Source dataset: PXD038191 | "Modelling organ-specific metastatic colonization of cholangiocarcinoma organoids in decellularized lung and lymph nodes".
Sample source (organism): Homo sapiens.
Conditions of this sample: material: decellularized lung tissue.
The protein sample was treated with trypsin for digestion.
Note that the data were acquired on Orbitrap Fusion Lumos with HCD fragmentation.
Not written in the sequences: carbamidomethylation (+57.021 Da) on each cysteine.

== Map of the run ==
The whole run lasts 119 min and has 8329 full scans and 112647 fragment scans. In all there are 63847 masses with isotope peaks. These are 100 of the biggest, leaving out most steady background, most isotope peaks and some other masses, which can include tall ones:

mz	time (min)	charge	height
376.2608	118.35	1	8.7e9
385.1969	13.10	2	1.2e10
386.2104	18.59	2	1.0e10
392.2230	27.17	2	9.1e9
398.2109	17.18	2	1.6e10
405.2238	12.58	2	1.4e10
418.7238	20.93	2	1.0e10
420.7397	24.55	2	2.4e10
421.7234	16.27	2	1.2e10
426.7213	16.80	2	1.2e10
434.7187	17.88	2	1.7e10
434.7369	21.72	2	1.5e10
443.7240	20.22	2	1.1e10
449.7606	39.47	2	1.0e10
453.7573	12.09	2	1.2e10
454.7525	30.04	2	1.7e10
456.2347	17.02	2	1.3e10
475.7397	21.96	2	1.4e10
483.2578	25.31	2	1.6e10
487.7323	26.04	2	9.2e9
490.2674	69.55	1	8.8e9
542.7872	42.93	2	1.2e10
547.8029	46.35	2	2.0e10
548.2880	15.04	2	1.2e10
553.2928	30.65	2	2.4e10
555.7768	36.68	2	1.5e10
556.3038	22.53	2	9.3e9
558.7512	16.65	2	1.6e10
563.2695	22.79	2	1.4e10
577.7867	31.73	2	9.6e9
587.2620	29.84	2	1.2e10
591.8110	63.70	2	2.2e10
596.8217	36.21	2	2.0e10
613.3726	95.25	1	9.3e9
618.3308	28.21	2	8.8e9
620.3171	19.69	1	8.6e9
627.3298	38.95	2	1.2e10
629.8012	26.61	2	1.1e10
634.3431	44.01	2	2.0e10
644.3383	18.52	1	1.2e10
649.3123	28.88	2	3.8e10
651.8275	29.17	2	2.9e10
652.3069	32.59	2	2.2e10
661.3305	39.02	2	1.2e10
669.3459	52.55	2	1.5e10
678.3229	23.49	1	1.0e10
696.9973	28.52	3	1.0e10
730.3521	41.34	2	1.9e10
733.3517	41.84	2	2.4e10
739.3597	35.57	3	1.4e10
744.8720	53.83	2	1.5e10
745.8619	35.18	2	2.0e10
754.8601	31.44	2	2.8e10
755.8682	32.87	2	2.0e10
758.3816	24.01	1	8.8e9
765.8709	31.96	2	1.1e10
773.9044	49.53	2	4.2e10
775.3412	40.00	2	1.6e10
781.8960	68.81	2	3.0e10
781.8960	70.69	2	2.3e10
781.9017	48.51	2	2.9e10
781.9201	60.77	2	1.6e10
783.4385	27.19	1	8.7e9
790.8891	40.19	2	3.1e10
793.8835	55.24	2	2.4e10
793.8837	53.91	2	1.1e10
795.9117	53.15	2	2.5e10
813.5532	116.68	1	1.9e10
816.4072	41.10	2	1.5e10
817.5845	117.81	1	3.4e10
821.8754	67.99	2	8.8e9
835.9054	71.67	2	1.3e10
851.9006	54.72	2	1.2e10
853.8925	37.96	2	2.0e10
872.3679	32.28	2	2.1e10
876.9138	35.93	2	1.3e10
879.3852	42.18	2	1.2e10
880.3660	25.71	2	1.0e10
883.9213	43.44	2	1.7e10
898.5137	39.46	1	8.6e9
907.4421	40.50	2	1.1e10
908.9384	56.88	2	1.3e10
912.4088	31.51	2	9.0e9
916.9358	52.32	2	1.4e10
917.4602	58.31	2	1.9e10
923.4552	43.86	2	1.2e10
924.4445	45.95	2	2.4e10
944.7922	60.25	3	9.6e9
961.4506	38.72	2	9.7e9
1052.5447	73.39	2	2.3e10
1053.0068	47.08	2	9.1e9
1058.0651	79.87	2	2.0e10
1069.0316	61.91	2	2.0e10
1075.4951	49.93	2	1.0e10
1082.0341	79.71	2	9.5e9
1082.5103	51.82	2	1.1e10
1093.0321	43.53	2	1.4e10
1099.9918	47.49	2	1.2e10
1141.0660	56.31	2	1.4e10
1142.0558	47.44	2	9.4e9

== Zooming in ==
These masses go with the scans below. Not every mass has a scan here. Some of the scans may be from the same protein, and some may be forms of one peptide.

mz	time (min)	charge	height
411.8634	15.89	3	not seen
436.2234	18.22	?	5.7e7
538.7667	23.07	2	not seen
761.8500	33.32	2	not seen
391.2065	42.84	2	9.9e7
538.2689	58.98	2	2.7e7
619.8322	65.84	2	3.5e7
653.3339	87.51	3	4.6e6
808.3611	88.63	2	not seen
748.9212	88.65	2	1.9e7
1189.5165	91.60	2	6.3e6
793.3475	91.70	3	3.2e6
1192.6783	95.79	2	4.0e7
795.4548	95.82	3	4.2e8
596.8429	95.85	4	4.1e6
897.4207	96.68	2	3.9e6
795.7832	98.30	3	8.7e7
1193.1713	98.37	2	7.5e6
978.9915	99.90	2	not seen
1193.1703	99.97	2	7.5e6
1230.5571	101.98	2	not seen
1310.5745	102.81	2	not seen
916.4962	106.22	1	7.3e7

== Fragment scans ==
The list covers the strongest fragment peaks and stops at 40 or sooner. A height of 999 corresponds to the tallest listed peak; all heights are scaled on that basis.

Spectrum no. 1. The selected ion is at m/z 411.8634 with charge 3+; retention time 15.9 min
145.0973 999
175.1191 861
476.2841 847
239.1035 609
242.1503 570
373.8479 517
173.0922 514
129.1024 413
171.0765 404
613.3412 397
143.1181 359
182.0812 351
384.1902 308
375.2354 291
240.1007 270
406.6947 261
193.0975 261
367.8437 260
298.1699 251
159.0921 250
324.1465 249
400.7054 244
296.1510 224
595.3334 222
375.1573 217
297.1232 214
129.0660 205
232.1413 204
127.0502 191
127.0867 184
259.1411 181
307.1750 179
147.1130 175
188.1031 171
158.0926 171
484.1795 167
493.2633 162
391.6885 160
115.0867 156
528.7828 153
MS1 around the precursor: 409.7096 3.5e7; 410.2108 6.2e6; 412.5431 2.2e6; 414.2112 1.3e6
Peak assignments:
* 158.09 = y1-NH3
* 159.09 = Imm-W
* 175.12 = y1
* 259.14 = y2-NH3
* 296.15 = a2
* 298.17 = y5-H2O++
* 307.18 = y5++
* 324.15 = b2
* 375.24 = y3
* 476.28 = y4
* 484.18 = b3
* 595.33 = y5-H2O
* 613.34 = y5
ID: HWCHHTVTR 99%

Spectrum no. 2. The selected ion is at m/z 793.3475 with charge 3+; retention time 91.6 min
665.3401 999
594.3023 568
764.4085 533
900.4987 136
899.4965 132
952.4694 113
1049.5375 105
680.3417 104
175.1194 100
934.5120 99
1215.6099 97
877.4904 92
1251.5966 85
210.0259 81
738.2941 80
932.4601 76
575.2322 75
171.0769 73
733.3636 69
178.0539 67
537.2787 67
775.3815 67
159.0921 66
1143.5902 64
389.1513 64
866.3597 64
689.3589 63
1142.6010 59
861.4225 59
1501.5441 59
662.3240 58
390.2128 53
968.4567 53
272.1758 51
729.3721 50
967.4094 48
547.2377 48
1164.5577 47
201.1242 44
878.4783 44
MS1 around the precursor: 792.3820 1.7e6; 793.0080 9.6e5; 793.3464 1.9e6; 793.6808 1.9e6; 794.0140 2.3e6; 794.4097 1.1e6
Peak assignments:
* 159.09 = Imm-W
* 175.12 = y1
* 389.15 = b4
* 390.21 = y3
* 537.28 = y4
* 547.24 = a5
* 575.23 = b5
* 594.30 = y5
* 665.34 = y6
* 738.29 = b6
* 764.41 = y7
* 866.36 = b7
* 877.49 = y8
* 934.51 = y9
* 967.41 = b8
* 1049.54 = y10
* 1164.56 = y11
* 1251.60 = y12
* 1501.54 = b13
ID: AGMEWYQTCSN[Deamidated]N[Deamidated]GLVAGFQSR 98%

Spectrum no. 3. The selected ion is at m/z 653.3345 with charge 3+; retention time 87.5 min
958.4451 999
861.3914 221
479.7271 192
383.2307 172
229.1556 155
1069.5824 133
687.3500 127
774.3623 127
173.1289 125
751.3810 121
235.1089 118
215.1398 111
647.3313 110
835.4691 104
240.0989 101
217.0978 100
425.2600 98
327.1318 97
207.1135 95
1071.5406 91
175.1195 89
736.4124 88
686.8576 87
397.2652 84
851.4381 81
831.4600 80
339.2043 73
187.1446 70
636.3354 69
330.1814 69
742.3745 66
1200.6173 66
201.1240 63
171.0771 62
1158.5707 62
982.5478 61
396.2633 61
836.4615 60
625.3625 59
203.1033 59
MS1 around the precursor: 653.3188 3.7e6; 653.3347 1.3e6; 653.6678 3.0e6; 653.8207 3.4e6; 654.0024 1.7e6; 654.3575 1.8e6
Peak assignments:
* 173.13 = int. SL-CO
* 201.12 = int. SL
* 207.11 = int. SF-CO
* 217.10 = int. SF-H2O
* 235.11 = int. SF
* 240.10 = b2-NH3
* 327.13 = b3-NH3
* 636.34 = y11++
* 647.33 = prec-H2O+++
* 686.86 = y12++
* 736.41 = y6
* 742.37 = y13-H2O++
* 751.38 = y13++
* 835.47 = y7
* 851.44 = y15++
* 958.45 = b9-H2O
* 982.55 = y8
* 1069.58 = y9
* 1200.62 = y10
ID: QQSLETAMSFVARNTFK 99%

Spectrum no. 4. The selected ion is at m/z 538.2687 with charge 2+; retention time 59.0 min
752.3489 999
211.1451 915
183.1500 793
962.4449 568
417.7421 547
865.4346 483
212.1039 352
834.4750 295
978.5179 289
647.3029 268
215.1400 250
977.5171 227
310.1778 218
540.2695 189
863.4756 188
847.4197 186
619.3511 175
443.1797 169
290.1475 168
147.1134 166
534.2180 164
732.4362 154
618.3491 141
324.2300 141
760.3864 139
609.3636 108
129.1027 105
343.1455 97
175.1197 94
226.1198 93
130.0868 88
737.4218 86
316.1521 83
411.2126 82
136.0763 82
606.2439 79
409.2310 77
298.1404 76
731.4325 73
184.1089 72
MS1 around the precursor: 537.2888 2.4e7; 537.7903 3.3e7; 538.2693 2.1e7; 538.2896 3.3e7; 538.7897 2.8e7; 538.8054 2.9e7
Peak assignments:
* 175.12 = y1
* 290.15 = y2
* 298.14 = b3-H2O
* 316.15 = b3
* 534.22 = y4
* 647.30 = y5
* 760.39 = y6
* 847.42 = y7
* 962.44 = y8
ID: IDSLLEN[Deamidated]DR 98%

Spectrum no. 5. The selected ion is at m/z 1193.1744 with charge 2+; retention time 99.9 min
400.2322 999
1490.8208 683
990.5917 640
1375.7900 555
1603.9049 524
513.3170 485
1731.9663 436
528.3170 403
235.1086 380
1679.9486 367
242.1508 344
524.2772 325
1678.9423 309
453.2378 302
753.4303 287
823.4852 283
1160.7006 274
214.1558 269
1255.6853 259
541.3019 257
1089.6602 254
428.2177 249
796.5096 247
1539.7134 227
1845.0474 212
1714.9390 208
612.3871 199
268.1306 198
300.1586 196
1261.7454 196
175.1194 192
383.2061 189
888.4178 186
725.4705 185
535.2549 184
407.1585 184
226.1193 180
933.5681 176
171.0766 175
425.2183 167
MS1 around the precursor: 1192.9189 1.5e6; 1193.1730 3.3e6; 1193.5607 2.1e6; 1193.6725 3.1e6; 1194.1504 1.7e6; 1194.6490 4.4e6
Peak assignments:
* 175.12 = y1
* 214.16 = a2
* 226.12 = int. PAG
* 242.15 = b2
* 300.16 = int. IN[Deamidated]A
* 383.21 = y4-NH3
* 400.23 = y4
* 428.22 = int. N[Deamidated]ALQ
* 453.24 = b4-NH3
* 513.32 = y5
* 524.28 = b5-NH3
* 541.30 = b5
* 612.39 = y6
* 725.47 = y7
* 796.51 = y8
* 933.57 = y9
* 990.59 = y10
* 1089.66 = y11
* 1160.70 = y12
* 1261.75 = y13
* 1375.79 = y14
* 1490.82 = y15
* 1603.90 = y16
* 1714.94 = y17-NH3
* 1731.97 = y17
* 1845.05 = y18
ID: QLIN[Deamidated]ALQIN[Deamidated]NTAVGHALVLPAGR 90%

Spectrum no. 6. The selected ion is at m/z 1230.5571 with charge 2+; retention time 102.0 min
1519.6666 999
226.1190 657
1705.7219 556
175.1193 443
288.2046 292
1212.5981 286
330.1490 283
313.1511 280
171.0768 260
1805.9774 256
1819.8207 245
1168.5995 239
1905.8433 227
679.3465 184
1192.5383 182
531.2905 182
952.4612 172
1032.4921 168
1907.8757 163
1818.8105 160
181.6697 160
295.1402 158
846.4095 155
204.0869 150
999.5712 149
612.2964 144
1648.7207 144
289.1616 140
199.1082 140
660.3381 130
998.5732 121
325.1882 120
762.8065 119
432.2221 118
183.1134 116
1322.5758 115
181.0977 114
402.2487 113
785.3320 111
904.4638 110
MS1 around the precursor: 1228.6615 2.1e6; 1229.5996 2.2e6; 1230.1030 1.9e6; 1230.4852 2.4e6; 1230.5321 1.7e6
Peak assignments:
* 175.12 = y1
* 181.10 = int. PT-H2O
* 199.11 = int. PT
* 226.12 = int. PQ
* 289.16 = y2
* 295.14 = int. PQS-H2O
* 313.15 = int. PQS
* 330.15 = b3
* 402.25 = y3
* 531.29 = y4
* 612.30 = int. PQSLGE
* 660.34 = y5
* 846.41 = y6
* 1032.49 = y7
* 1192.54 = y8
* 1519.67 = y11
* 1648.72 = y12
* 1705.72 = y13
* 1818.81 = y14
* 1819.82 = y14 M+1
* 1905.84 = y15
ID: MPTPQSLGEPTECWWEEINR 99%

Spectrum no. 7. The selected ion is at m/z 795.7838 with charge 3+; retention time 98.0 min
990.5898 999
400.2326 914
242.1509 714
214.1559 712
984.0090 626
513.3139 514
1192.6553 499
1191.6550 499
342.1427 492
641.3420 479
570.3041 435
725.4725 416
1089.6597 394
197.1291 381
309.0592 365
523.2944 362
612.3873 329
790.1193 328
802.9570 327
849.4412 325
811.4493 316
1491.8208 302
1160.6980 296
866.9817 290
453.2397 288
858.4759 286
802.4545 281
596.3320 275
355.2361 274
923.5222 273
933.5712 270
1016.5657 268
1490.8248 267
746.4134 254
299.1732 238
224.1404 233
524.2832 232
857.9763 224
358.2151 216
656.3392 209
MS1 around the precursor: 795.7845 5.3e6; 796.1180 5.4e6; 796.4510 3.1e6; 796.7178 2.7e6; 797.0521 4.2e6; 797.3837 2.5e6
Peak assignments:
* 214.16 = a2
* 224.14 = b2-H2O
* 242.15 = b2
* 355.24 = b3
* 400.23 = y4
* 453.24 = b4-NH3
* 513.31 = y5
* 523.29 = b5-H2O
* 612.39 = y6
* 725.47 = y7
* 802.45 = y16++
* 802.96 = y16++ M+1
* 857.98 = y17-NH3++
* 858.48 = y17-NH3++ M+1
* 933.57 = y9
* 990.59 = y10
* 1089.66 = y11
* 1160.70 = y12
* 1490.82 = y15
* 1491.82 = y15 M+1
ID: QLIN[Deamidated]ALQIN[Deamidated]NTAVGHALVLPAGR 25%; alternatively QLINALQIN[Deamidated]N[Deamidated]TAVGHALVLPAGR 20%; alternatively QLIN[Deamidated]ALQINN[Deamidated]TAVGHALVLPAGR 20%; alternatively QLINALQ[Deamidated]IN[Deamidated]NTAVGHALVLPAGR 20%
These differ only in where the modification sits.

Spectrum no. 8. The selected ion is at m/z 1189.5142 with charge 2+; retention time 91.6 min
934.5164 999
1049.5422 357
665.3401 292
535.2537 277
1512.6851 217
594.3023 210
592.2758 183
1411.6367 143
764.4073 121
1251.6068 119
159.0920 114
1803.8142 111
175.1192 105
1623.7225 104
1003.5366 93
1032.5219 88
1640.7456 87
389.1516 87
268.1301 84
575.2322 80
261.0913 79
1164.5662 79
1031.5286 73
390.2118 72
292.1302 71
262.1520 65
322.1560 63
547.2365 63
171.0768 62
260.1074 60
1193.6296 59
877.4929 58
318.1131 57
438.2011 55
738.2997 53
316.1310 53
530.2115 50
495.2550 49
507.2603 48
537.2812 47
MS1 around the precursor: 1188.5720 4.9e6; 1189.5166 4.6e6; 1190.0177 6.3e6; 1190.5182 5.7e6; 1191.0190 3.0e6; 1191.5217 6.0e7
The same neutral mass as scan 2, at another charge and at about the same time. The peaks in common include scan 2's y5, y6, y7, y8, y9, y10, y11 and y12.
Peak assignments:
* 159.09 = Imm-W
* 175.12 = y1
* 260.11 = b3
* 261.09 = int. ME
* 262.15 = y2
* 292.13 = int. YQ
* 316.13 = int. EW
* 318.11 = int. GME
* 389.15 = b4
* 390.21 = y3
* 537.28 = y4
* 547.24 = a5
* 575.23 = b5
* 594.30 = y5
* 665.34 = y6
* 738.30 = b6
* 764.41 = y7
* 877.49 = y8
* 934.52 = y9
* 1031.53 = y10-H2O
* 1032.52 = y10-NH3
* 1049.54 = y10
* 1164.57 = y11
* 1251.61 = y12
* 1411.64 = y13
* 1512.69 = y14
* 1623.72 = y15-NH3
* 1640.75 = y15
* 1803.81 = y16
ID: AGMEWYQTCSN[Deamidated]N[Deamidated]GLVAGFQSR 99%

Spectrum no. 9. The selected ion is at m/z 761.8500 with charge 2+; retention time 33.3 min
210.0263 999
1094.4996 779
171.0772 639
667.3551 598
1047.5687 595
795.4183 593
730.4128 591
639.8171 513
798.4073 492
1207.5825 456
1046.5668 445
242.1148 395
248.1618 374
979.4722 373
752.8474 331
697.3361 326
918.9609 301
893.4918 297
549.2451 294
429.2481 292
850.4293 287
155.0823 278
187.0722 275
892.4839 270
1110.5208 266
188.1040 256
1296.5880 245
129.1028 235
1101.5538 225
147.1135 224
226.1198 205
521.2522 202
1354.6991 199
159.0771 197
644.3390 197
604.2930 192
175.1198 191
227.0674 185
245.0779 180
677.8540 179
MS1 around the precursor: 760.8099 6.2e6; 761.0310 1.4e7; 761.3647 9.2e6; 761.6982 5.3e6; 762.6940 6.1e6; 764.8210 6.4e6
Peak assignments:
* 129.10 = y1-H2O
* 147.11 = y1
* 227.07 = b2-H2O
* 245.08 = b2
* 248.16 = y2
* 604.29 = y10++
* 639.82 = y11++
* 752.85 = prec-H2O++
* 850.43 = y7
* 979.47 = y8
* 1094.50 = y9
* 1207.58 = y10
ID: EDALN[Deamidated]ETRESETK 99%

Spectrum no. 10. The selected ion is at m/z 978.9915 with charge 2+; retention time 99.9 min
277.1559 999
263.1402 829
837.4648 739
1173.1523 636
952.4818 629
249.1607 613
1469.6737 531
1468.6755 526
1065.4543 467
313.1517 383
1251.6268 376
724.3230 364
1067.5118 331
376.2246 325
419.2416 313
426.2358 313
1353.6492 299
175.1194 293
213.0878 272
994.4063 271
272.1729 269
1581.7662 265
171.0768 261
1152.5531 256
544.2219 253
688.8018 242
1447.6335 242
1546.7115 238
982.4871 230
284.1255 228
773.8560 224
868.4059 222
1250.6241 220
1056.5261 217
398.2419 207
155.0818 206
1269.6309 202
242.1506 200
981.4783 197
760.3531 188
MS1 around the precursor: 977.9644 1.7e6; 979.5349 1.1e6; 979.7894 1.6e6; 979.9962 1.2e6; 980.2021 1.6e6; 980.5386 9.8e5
Peak assignments:
* 175.12 = y1
* 249.16 = a2
* 272.17 = y2
* 277.16 = b2
* 376.22 = b3
* 419.24 = y3
* 837.46 = y7
* 1067.51 = y9
* 1353.65 = y12
* 1468.68 = y13
* 1469.67 = y13 M+1
* 1581.77 = y14
ID: IYVLDGTQN[Deamidated]DTAFVFPR 98%

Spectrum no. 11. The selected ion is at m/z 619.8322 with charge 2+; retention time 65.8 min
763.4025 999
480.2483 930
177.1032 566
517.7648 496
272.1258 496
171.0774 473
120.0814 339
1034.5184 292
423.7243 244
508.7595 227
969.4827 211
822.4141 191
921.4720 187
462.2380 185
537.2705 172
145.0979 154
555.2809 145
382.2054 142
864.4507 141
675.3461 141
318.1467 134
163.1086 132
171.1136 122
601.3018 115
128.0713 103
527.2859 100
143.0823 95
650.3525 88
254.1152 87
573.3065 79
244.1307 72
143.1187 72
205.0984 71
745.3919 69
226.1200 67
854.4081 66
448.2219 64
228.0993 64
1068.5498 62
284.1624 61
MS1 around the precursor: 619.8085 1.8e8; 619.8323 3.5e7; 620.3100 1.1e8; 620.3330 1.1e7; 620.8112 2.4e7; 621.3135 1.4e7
Peak assignments:
* 120.08 = Imm-F
* 143.12 = a2
* 171.11 = b2
* 675.35 = y6
* 822.41 = y7
* 969.48 = y8
* 1068.55 = y9
ID: VAVFFSNTPTR 90%

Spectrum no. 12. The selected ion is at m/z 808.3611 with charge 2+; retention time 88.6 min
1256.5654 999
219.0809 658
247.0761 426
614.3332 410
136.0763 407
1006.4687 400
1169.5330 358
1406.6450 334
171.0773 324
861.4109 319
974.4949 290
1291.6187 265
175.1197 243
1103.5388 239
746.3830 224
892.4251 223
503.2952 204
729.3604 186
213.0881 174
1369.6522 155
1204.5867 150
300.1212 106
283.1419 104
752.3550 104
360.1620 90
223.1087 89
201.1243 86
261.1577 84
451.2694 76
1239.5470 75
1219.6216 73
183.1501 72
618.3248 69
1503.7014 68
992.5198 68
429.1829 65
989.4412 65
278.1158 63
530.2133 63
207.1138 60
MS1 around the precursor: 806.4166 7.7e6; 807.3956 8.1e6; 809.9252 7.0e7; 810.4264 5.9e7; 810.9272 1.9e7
Peak assignments:
* 136.08 = Imm-Y
* 175.12 = y1
* 201.12 = int. IS
* 219.08 = a2
* 247.08 = b2
* 278.12 = int. YN
* 360.16 = b3
* 429.18 = b4-H2O
* 451.27 = y3
* 614.33 = y4
* 729.36 = y5
* 892.43 = y6
* 989.44 = y7-NH3
* 1006.47 = y7
* 1169.53 = y8
* 1239.55 = y9-NH3
* 1256.57 = y9
* 1369.65 = y10
ID: DMISYNYDYYIR 99%

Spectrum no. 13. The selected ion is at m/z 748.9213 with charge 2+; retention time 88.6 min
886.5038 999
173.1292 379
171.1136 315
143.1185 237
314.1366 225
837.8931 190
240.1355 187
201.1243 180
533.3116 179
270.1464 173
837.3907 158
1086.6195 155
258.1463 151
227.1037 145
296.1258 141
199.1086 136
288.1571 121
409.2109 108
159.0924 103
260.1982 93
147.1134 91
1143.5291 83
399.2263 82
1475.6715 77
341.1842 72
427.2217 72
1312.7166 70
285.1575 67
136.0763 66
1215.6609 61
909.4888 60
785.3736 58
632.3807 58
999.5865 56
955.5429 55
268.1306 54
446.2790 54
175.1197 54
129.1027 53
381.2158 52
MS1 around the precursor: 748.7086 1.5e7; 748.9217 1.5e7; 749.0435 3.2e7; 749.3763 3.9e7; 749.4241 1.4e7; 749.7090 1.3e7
Peak assignments:
* 175.12 = y1
* 296.13 = int. PES-H2O
* 314.14 = int. PES
* 427.22 = int. PESI
* 886.50 = y8
* 999.59 = y9
* 1086.62 = y10
* 1215.66 = y11
* 1312.72 = y12
ID: IAPESIPSLEALTR 90%

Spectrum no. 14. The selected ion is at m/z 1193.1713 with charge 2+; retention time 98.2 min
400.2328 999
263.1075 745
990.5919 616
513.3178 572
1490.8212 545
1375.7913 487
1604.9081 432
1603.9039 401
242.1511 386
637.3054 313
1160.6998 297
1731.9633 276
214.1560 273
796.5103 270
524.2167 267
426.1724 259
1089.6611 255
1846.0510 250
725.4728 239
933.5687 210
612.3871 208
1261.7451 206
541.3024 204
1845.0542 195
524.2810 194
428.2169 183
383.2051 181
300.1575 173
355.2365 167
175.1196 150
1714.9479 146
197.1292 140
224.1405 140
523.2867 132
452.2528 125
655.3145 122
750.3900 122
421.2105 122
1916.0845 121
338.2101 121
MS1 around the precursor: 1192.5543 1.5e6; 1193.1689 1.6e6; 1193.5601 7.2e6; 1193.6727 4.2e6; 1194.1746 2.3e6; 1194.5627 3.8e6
Same precursor as scan 5, but 2 min earlier. Shared peaks include that scan's y11, y12, y13, y14, y15, y16, y17 and y18.
Peak assignments:
* 175.12 = y1
* 214.16 = a2
* 224.14 = b2-H2O
* 242.15 = b2
* 300.16 = int. IN[Deamidated]A
* 338.21 = b3-NH3
* 355.24 = b3
* 383.21 = y4-NH3
* 400.23 = y4
* 428.22 = int. N[Deamidated]ALQ
* 452.25 = b4-H2O
* 513.32 = y5
* 523.29 = b5-H2O
* 524.28 = b5-NH3
* 541.30 = b5
* 612.39 = y6
* 725.47 = y7
* 796.51 = y8
* 933.57 = y9
* 990.59 = y10
* 1089.66 = y11
* 1160.70 = y12
* 1261.75 = y13
* 1375.79 = y14
* 1490.82 = y15
* 1603.90 = y16
* 1604.91 = y16 M+1
* 1714.95 = y17-NH3
* 1731.96 = y17
* 1845.05 = y18
* 1846.05 = y18 M+1
* 1916.08 = y19
ID: QLIN[Deamidated]ALQIN[Deamidated]NTAVGHALVLPAGR 95%

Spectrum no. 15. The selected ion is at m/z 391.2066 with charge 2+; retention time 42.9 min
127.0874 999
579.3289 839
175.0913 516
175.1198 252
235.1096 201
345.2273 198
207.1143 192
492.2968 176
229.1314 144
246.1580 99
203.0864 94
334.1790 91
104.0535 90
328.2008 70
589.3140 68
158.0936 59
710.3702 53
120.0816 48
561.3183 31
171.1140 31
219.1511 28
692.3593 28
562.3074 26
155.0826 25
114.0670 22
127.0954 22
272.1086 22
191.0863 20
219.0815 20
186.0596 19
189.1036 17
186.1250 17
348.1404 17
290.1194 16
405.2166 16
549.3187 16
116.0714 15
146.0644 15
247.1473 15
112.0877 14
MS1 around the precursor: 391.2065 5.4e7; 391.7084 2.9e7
Peak assignments:
* 104.05 = Imm-M
* 112.09 = Imm-R-NH3
* 120.08 = Imm-F
* 158.09 = y1-NH3
* 171.11 = int. VA
* 175.09 = a2
* 175.12 = y1
* 191.09 = int. MS-CO
* 203.09 = b2
* 207.11 = int. SF-CO
* 219.08 = int. MS
* 219.15 = int. FV-CO
* 229.13 = y2-NH3
* 235.11 = int. SF
* 246.16 = y2
* 247.15 = int. FV
* 272.11 = b3-H2O
* 290.12 = b3
* 328.20 = y3-NH3
* 334.18 = int. SFV
* 345.23 = y3
* 405.22 = int. SFVA
* 492.30 = y4
* 561.32 = y5-H2O
* 562.31 = y5-NH3
* 579.33 = y5
* 692.36 = y6-H2O
* 710.37 = y6
ID: AMSFVAR 99%

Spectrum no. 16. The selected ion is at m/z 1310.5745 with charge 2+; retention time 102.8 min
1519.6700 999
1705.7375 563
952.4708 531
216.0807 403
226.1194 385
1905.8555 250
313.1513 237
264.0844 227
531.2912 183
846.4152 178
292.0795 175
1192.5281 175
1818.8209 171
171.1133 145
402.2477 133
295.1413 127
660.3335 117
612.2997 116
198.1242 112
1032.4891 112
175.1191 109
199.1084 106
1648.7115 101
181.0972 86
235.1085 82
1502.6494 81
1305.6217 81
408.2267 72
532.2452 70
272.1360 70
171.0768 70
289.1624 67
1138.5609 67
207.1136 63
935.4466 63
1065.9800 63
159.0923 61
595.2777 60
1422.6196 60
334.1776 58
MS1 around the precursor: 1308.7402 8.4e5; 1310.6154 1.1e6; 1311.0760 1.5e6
Relative to scan 6, this peptide measures about 160.03 Da heavier. Recurring here: scan 6's y6, y7, y8, y11, y12, y13, y14 and y15.
Peak assignments:
* 159.09 = Imm-W
* 171.11 = int. LG
* 175.12 = y1
* 181.10 = int. PT-H2O
* 198.12 = int. PQ-CO
* 199.11 = int. PT
* 226.12 = int. PQ
* 264.08 = a2
* 272.14 = y2-NH3
* 289.16 = y2
* 292.08 = b2
* 295.14 = int. PQS-H2O
* 313.15 = int. PQS
* 402.25 = y3
* 531.29 = y4
* 612.30 = int. PQSLGE
* 660.33 = y5
* 846.42 = y6
* 1032.49 = y7
* 1065.98 = y17++
* 1192.53 = y8
* 1422.62 = y10
* 1502.65 = y11-NH3
* 1519.67 = y11
* 1648.71 = y12
* 1705.74 = y13
* 1818.82 = y14
* 1905.86 = y15
ID: CMPTPQSLGEPTECWWEEINR 99%

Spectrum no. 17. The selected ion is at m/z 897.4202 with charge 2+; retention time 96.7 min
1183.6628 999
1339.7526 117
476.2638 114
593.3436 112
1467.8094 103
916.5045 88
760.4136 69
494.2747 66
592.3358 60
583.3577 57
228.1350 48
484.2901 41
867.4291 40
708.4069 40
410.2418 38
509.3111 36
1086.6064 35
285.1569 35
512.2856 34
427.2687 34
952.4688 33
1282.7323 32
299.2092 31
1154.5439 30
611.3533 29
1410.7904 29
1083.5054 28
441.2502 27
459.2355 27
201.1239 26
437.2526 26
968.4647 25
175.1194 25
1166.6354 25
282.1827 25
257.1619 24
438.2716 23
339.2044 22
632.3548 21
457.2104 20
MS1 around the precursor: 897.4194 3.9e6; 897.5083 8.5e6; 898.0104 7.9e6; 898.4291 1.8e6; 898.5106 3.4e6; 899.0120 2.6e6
Peak assignments:
* 201.12 = a2
* 441.25 = y3
* 867.43 = y7
* 1083.51 = y9
* 1154.54 = y10
ID: EVYTFASEPN[Deamidated]DVFFK 30%

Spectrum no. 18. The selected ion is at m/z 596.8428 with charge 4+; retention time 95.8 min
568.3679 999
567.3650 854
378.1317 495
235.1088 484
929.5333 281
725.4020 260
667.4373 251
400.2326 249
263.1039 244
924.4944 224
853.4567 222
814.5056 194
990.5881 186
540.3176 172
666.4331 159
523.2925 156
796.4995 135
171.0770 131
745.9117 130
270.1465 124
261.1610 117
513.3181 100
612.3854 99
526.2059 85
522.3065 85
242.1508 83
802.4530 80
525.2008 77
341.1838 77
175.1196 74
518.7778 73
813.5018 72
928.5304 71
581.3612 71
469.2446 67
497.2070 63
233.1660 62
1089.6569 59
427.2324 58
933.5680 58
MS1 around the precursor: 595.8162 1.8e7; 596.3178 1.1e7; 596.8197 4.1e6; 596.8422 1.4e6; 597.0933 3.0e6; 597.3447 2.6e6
Compared with scan 14, the neutral mass is about 0.99 Da lighter. Shared peaks include scan 14's b2, y1, y4, y5, y6, y9, y10 and y11. Moved by the same mass: scan 14's b5 to 540.32.
Peak assignments:
* 175.12 = y1
* 242.15 = b2
* 400.23 = y4
* 427.23 = int. NALQ
* 513.32 = y5
* 522.31 = b5-H2O
* 523.29 = b5-NH3
* 540.32 = b5
* 612.39 = y6
* 745.91 = y15++
* 802.45 = y16++
* 933.57 = y9
* 990.59 = y10
* 1089.66 = y11
ID: QLINALQIN[Deamidated]NTAVGHALVLPAGR 50%; alternatively QLINALQINN[Deamidated]TAVGHALVLPAGR 45%
These differ only in where the modification sits.

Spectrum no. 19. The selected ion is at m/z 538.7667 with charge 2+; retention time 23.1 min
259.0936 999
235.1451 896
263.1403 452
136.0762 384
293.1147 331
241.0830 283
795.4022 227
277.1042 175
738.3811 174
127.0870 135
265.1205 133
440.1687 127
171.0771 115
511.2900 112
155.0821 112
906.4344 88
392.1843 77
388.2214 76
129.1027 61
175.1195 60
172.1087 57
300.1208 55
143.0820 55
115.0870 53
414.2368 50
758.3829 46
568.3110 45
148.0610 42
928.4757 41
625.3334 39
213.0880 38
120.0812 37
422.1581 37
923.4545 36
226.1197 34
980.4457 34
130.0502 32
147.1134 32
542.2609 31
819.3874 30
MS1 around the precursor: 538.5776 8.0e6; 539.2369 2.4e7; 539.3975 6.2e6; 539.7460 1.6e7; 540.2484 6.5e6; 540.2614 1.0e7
Peak assignments: no ion series assigned
ID: none found

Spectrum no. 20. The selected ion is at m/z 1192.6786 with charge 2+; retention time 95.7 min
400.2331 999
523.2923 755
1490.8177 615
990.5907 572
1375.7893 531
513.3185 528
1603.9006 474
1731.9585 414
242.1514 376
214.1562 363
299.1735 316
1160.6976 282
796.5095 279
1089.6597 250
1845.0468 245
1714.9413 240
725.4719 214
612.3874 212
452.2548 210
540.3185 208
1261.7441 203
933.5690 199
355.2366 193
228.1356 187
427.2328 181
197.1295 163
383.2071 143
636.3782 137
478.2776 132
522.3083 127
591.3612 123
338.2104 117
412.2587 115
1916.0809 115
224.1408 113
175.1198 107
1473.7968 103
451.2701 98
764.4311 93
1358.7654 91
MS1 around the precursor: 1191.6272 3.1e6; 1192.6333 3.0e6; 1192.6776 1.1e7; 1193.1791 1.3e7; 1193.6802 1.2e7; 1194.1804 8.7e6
Relative to scan 14, the neutral mass is about 0.99 Da lighter. The peaks in common include scan 14's y12, y13, y14, y15, y16, y17, y18 and y19. Shifted by that mass: scan 14's b5 to 540.32.
Peak assignments:
* 175.12 = y1
* 214.16 = a2
* 224.14 = b2-H2O
* 228.14 = int. IN
* 242.15 = b2
* 299.17 = int. INA
* 338.21 = b3-NH3
* 355.24 = b3
* 383.21 = y4-NH3
* 400.23 = y4
* 412.26 = int. LINA
* 427.23 = int. NALQ
* 451.27 = b4-H2O
* 452.25 = b4-NH3
* 513.32 = y5
* 522.31 = b5-H2O
* 523.29 = b5-NH3
* 540.32 = b5
* 612.39 = y6
* 636.38 = b6-NH3
* 725.47 = y7
* 764.43 = b7-NH3
* 796.51 = y8
* 933.57 = y9
* 990.59 = y10
* 1089.66 = y11
* 1160.70 = y12
* 1261.74 = y13
* 1358.77 = y14-NH3
* 1375.79 = y14
* 1473.80 = y15-NH3
* 1490.82 = y15
* 1603.90 = y16
* 1714.94 = y17-NH3
* 1731.96 = y17
* 1845.05 = y18
* 1916.08 = y19
ID: QLINALQIN[Deamidated]NTAVGHALVLPAGR 98%

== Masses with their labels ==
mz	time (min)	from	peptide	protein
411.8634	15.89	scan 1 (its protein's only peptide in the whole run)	HWCHHTVTR	COL26A1 (rests on one peptide)
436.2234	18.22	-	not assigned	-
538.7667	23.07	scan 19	not assigned	-
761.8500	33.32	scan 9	EDALN[Deamidated]ETRESETK	CLU
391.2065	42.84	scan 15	AMSFVAR	COL6A3
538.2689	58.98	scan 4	IDSLLEN[Deamidated]DR	CLU
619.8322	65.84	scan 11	VAVFFSNTPTR	COL6A3
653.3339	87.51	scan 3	QQSLETAMSFVARNTFK	COL6A3
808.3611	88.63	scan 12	DMISYNYDYYIR	DPT
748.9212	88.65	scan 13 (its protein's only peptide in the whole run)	IAPESIPSLEALTR	SFTPC (rests on one peptide)
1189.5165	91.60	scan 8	AGMEWYQTCSN[Deamidated]N[Deamidated]GLVAGFQSR	DPT
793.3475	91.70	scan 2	AGMEWYQTCSN[Deamidated]N[Deamidated]GLVAGFQSR	DPT
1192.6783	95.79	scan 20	QLINALQIN[Deamidated]NTAVGHALVLPAGR	COL6A3
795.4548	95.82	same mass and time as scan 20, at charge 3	QLINALQIN[Deamidated]NTAVGHALVLPAGR	COL6A3
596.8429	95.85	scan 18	QLINALQIN[Deamidated]NTAVGHALVLPAGR (site uncertain)	COL6A3
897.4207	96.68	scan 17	EVYTFASEPN[Deamidated]DVFFK (only a guess)	COL6A3, if the peptide is right
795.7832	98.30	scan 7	QLIN[Deamidated]ALQIN[Deamidated]NTAVGHALVLPAGR (site uncertain)	COL6A3
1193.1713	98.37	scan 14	QLIN[Deamidated]ALQIN[Deamidated]NTAVGHALVLPAGR	COL6A3
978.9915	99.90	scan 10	IYVLDGTQN[Deamidated]DTAFVFPR	OLFML3
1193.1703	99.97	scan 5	QLIN[Deamidated]ALQIN[Deamidated]NTAVGHALVLPAGR	COL6A3
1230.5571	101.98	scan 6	MPTPQSLGEPTECWWEEINR	DPT
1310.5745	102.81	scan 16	CMPTPQSLGEPTECWWEEINR	DPT
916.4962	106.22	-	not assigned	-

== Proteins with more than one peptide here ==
- Scans 2, 6, 8, 12 and 16: 4 peptides of Dermatopontin (DPT, Q07507). These scans cover residues 77-118 and 158-169 of its 201 residues.
- Scans 3, 5, 7, 11, 14, 15, 18 and 20: 4 peptides of Collagen alpha-3(VI) chain (COL6A3, P12111). These scans cover residues 2484-2500, 2511-2521 and 2550-2572 of its 3177 residues. Scan 17 may belong here too.
- Scans 4 and 9: 2 peptides of Clusterin (CLU, P10909). These scans cover residues 82-94 and 159-167 of its 449 residues.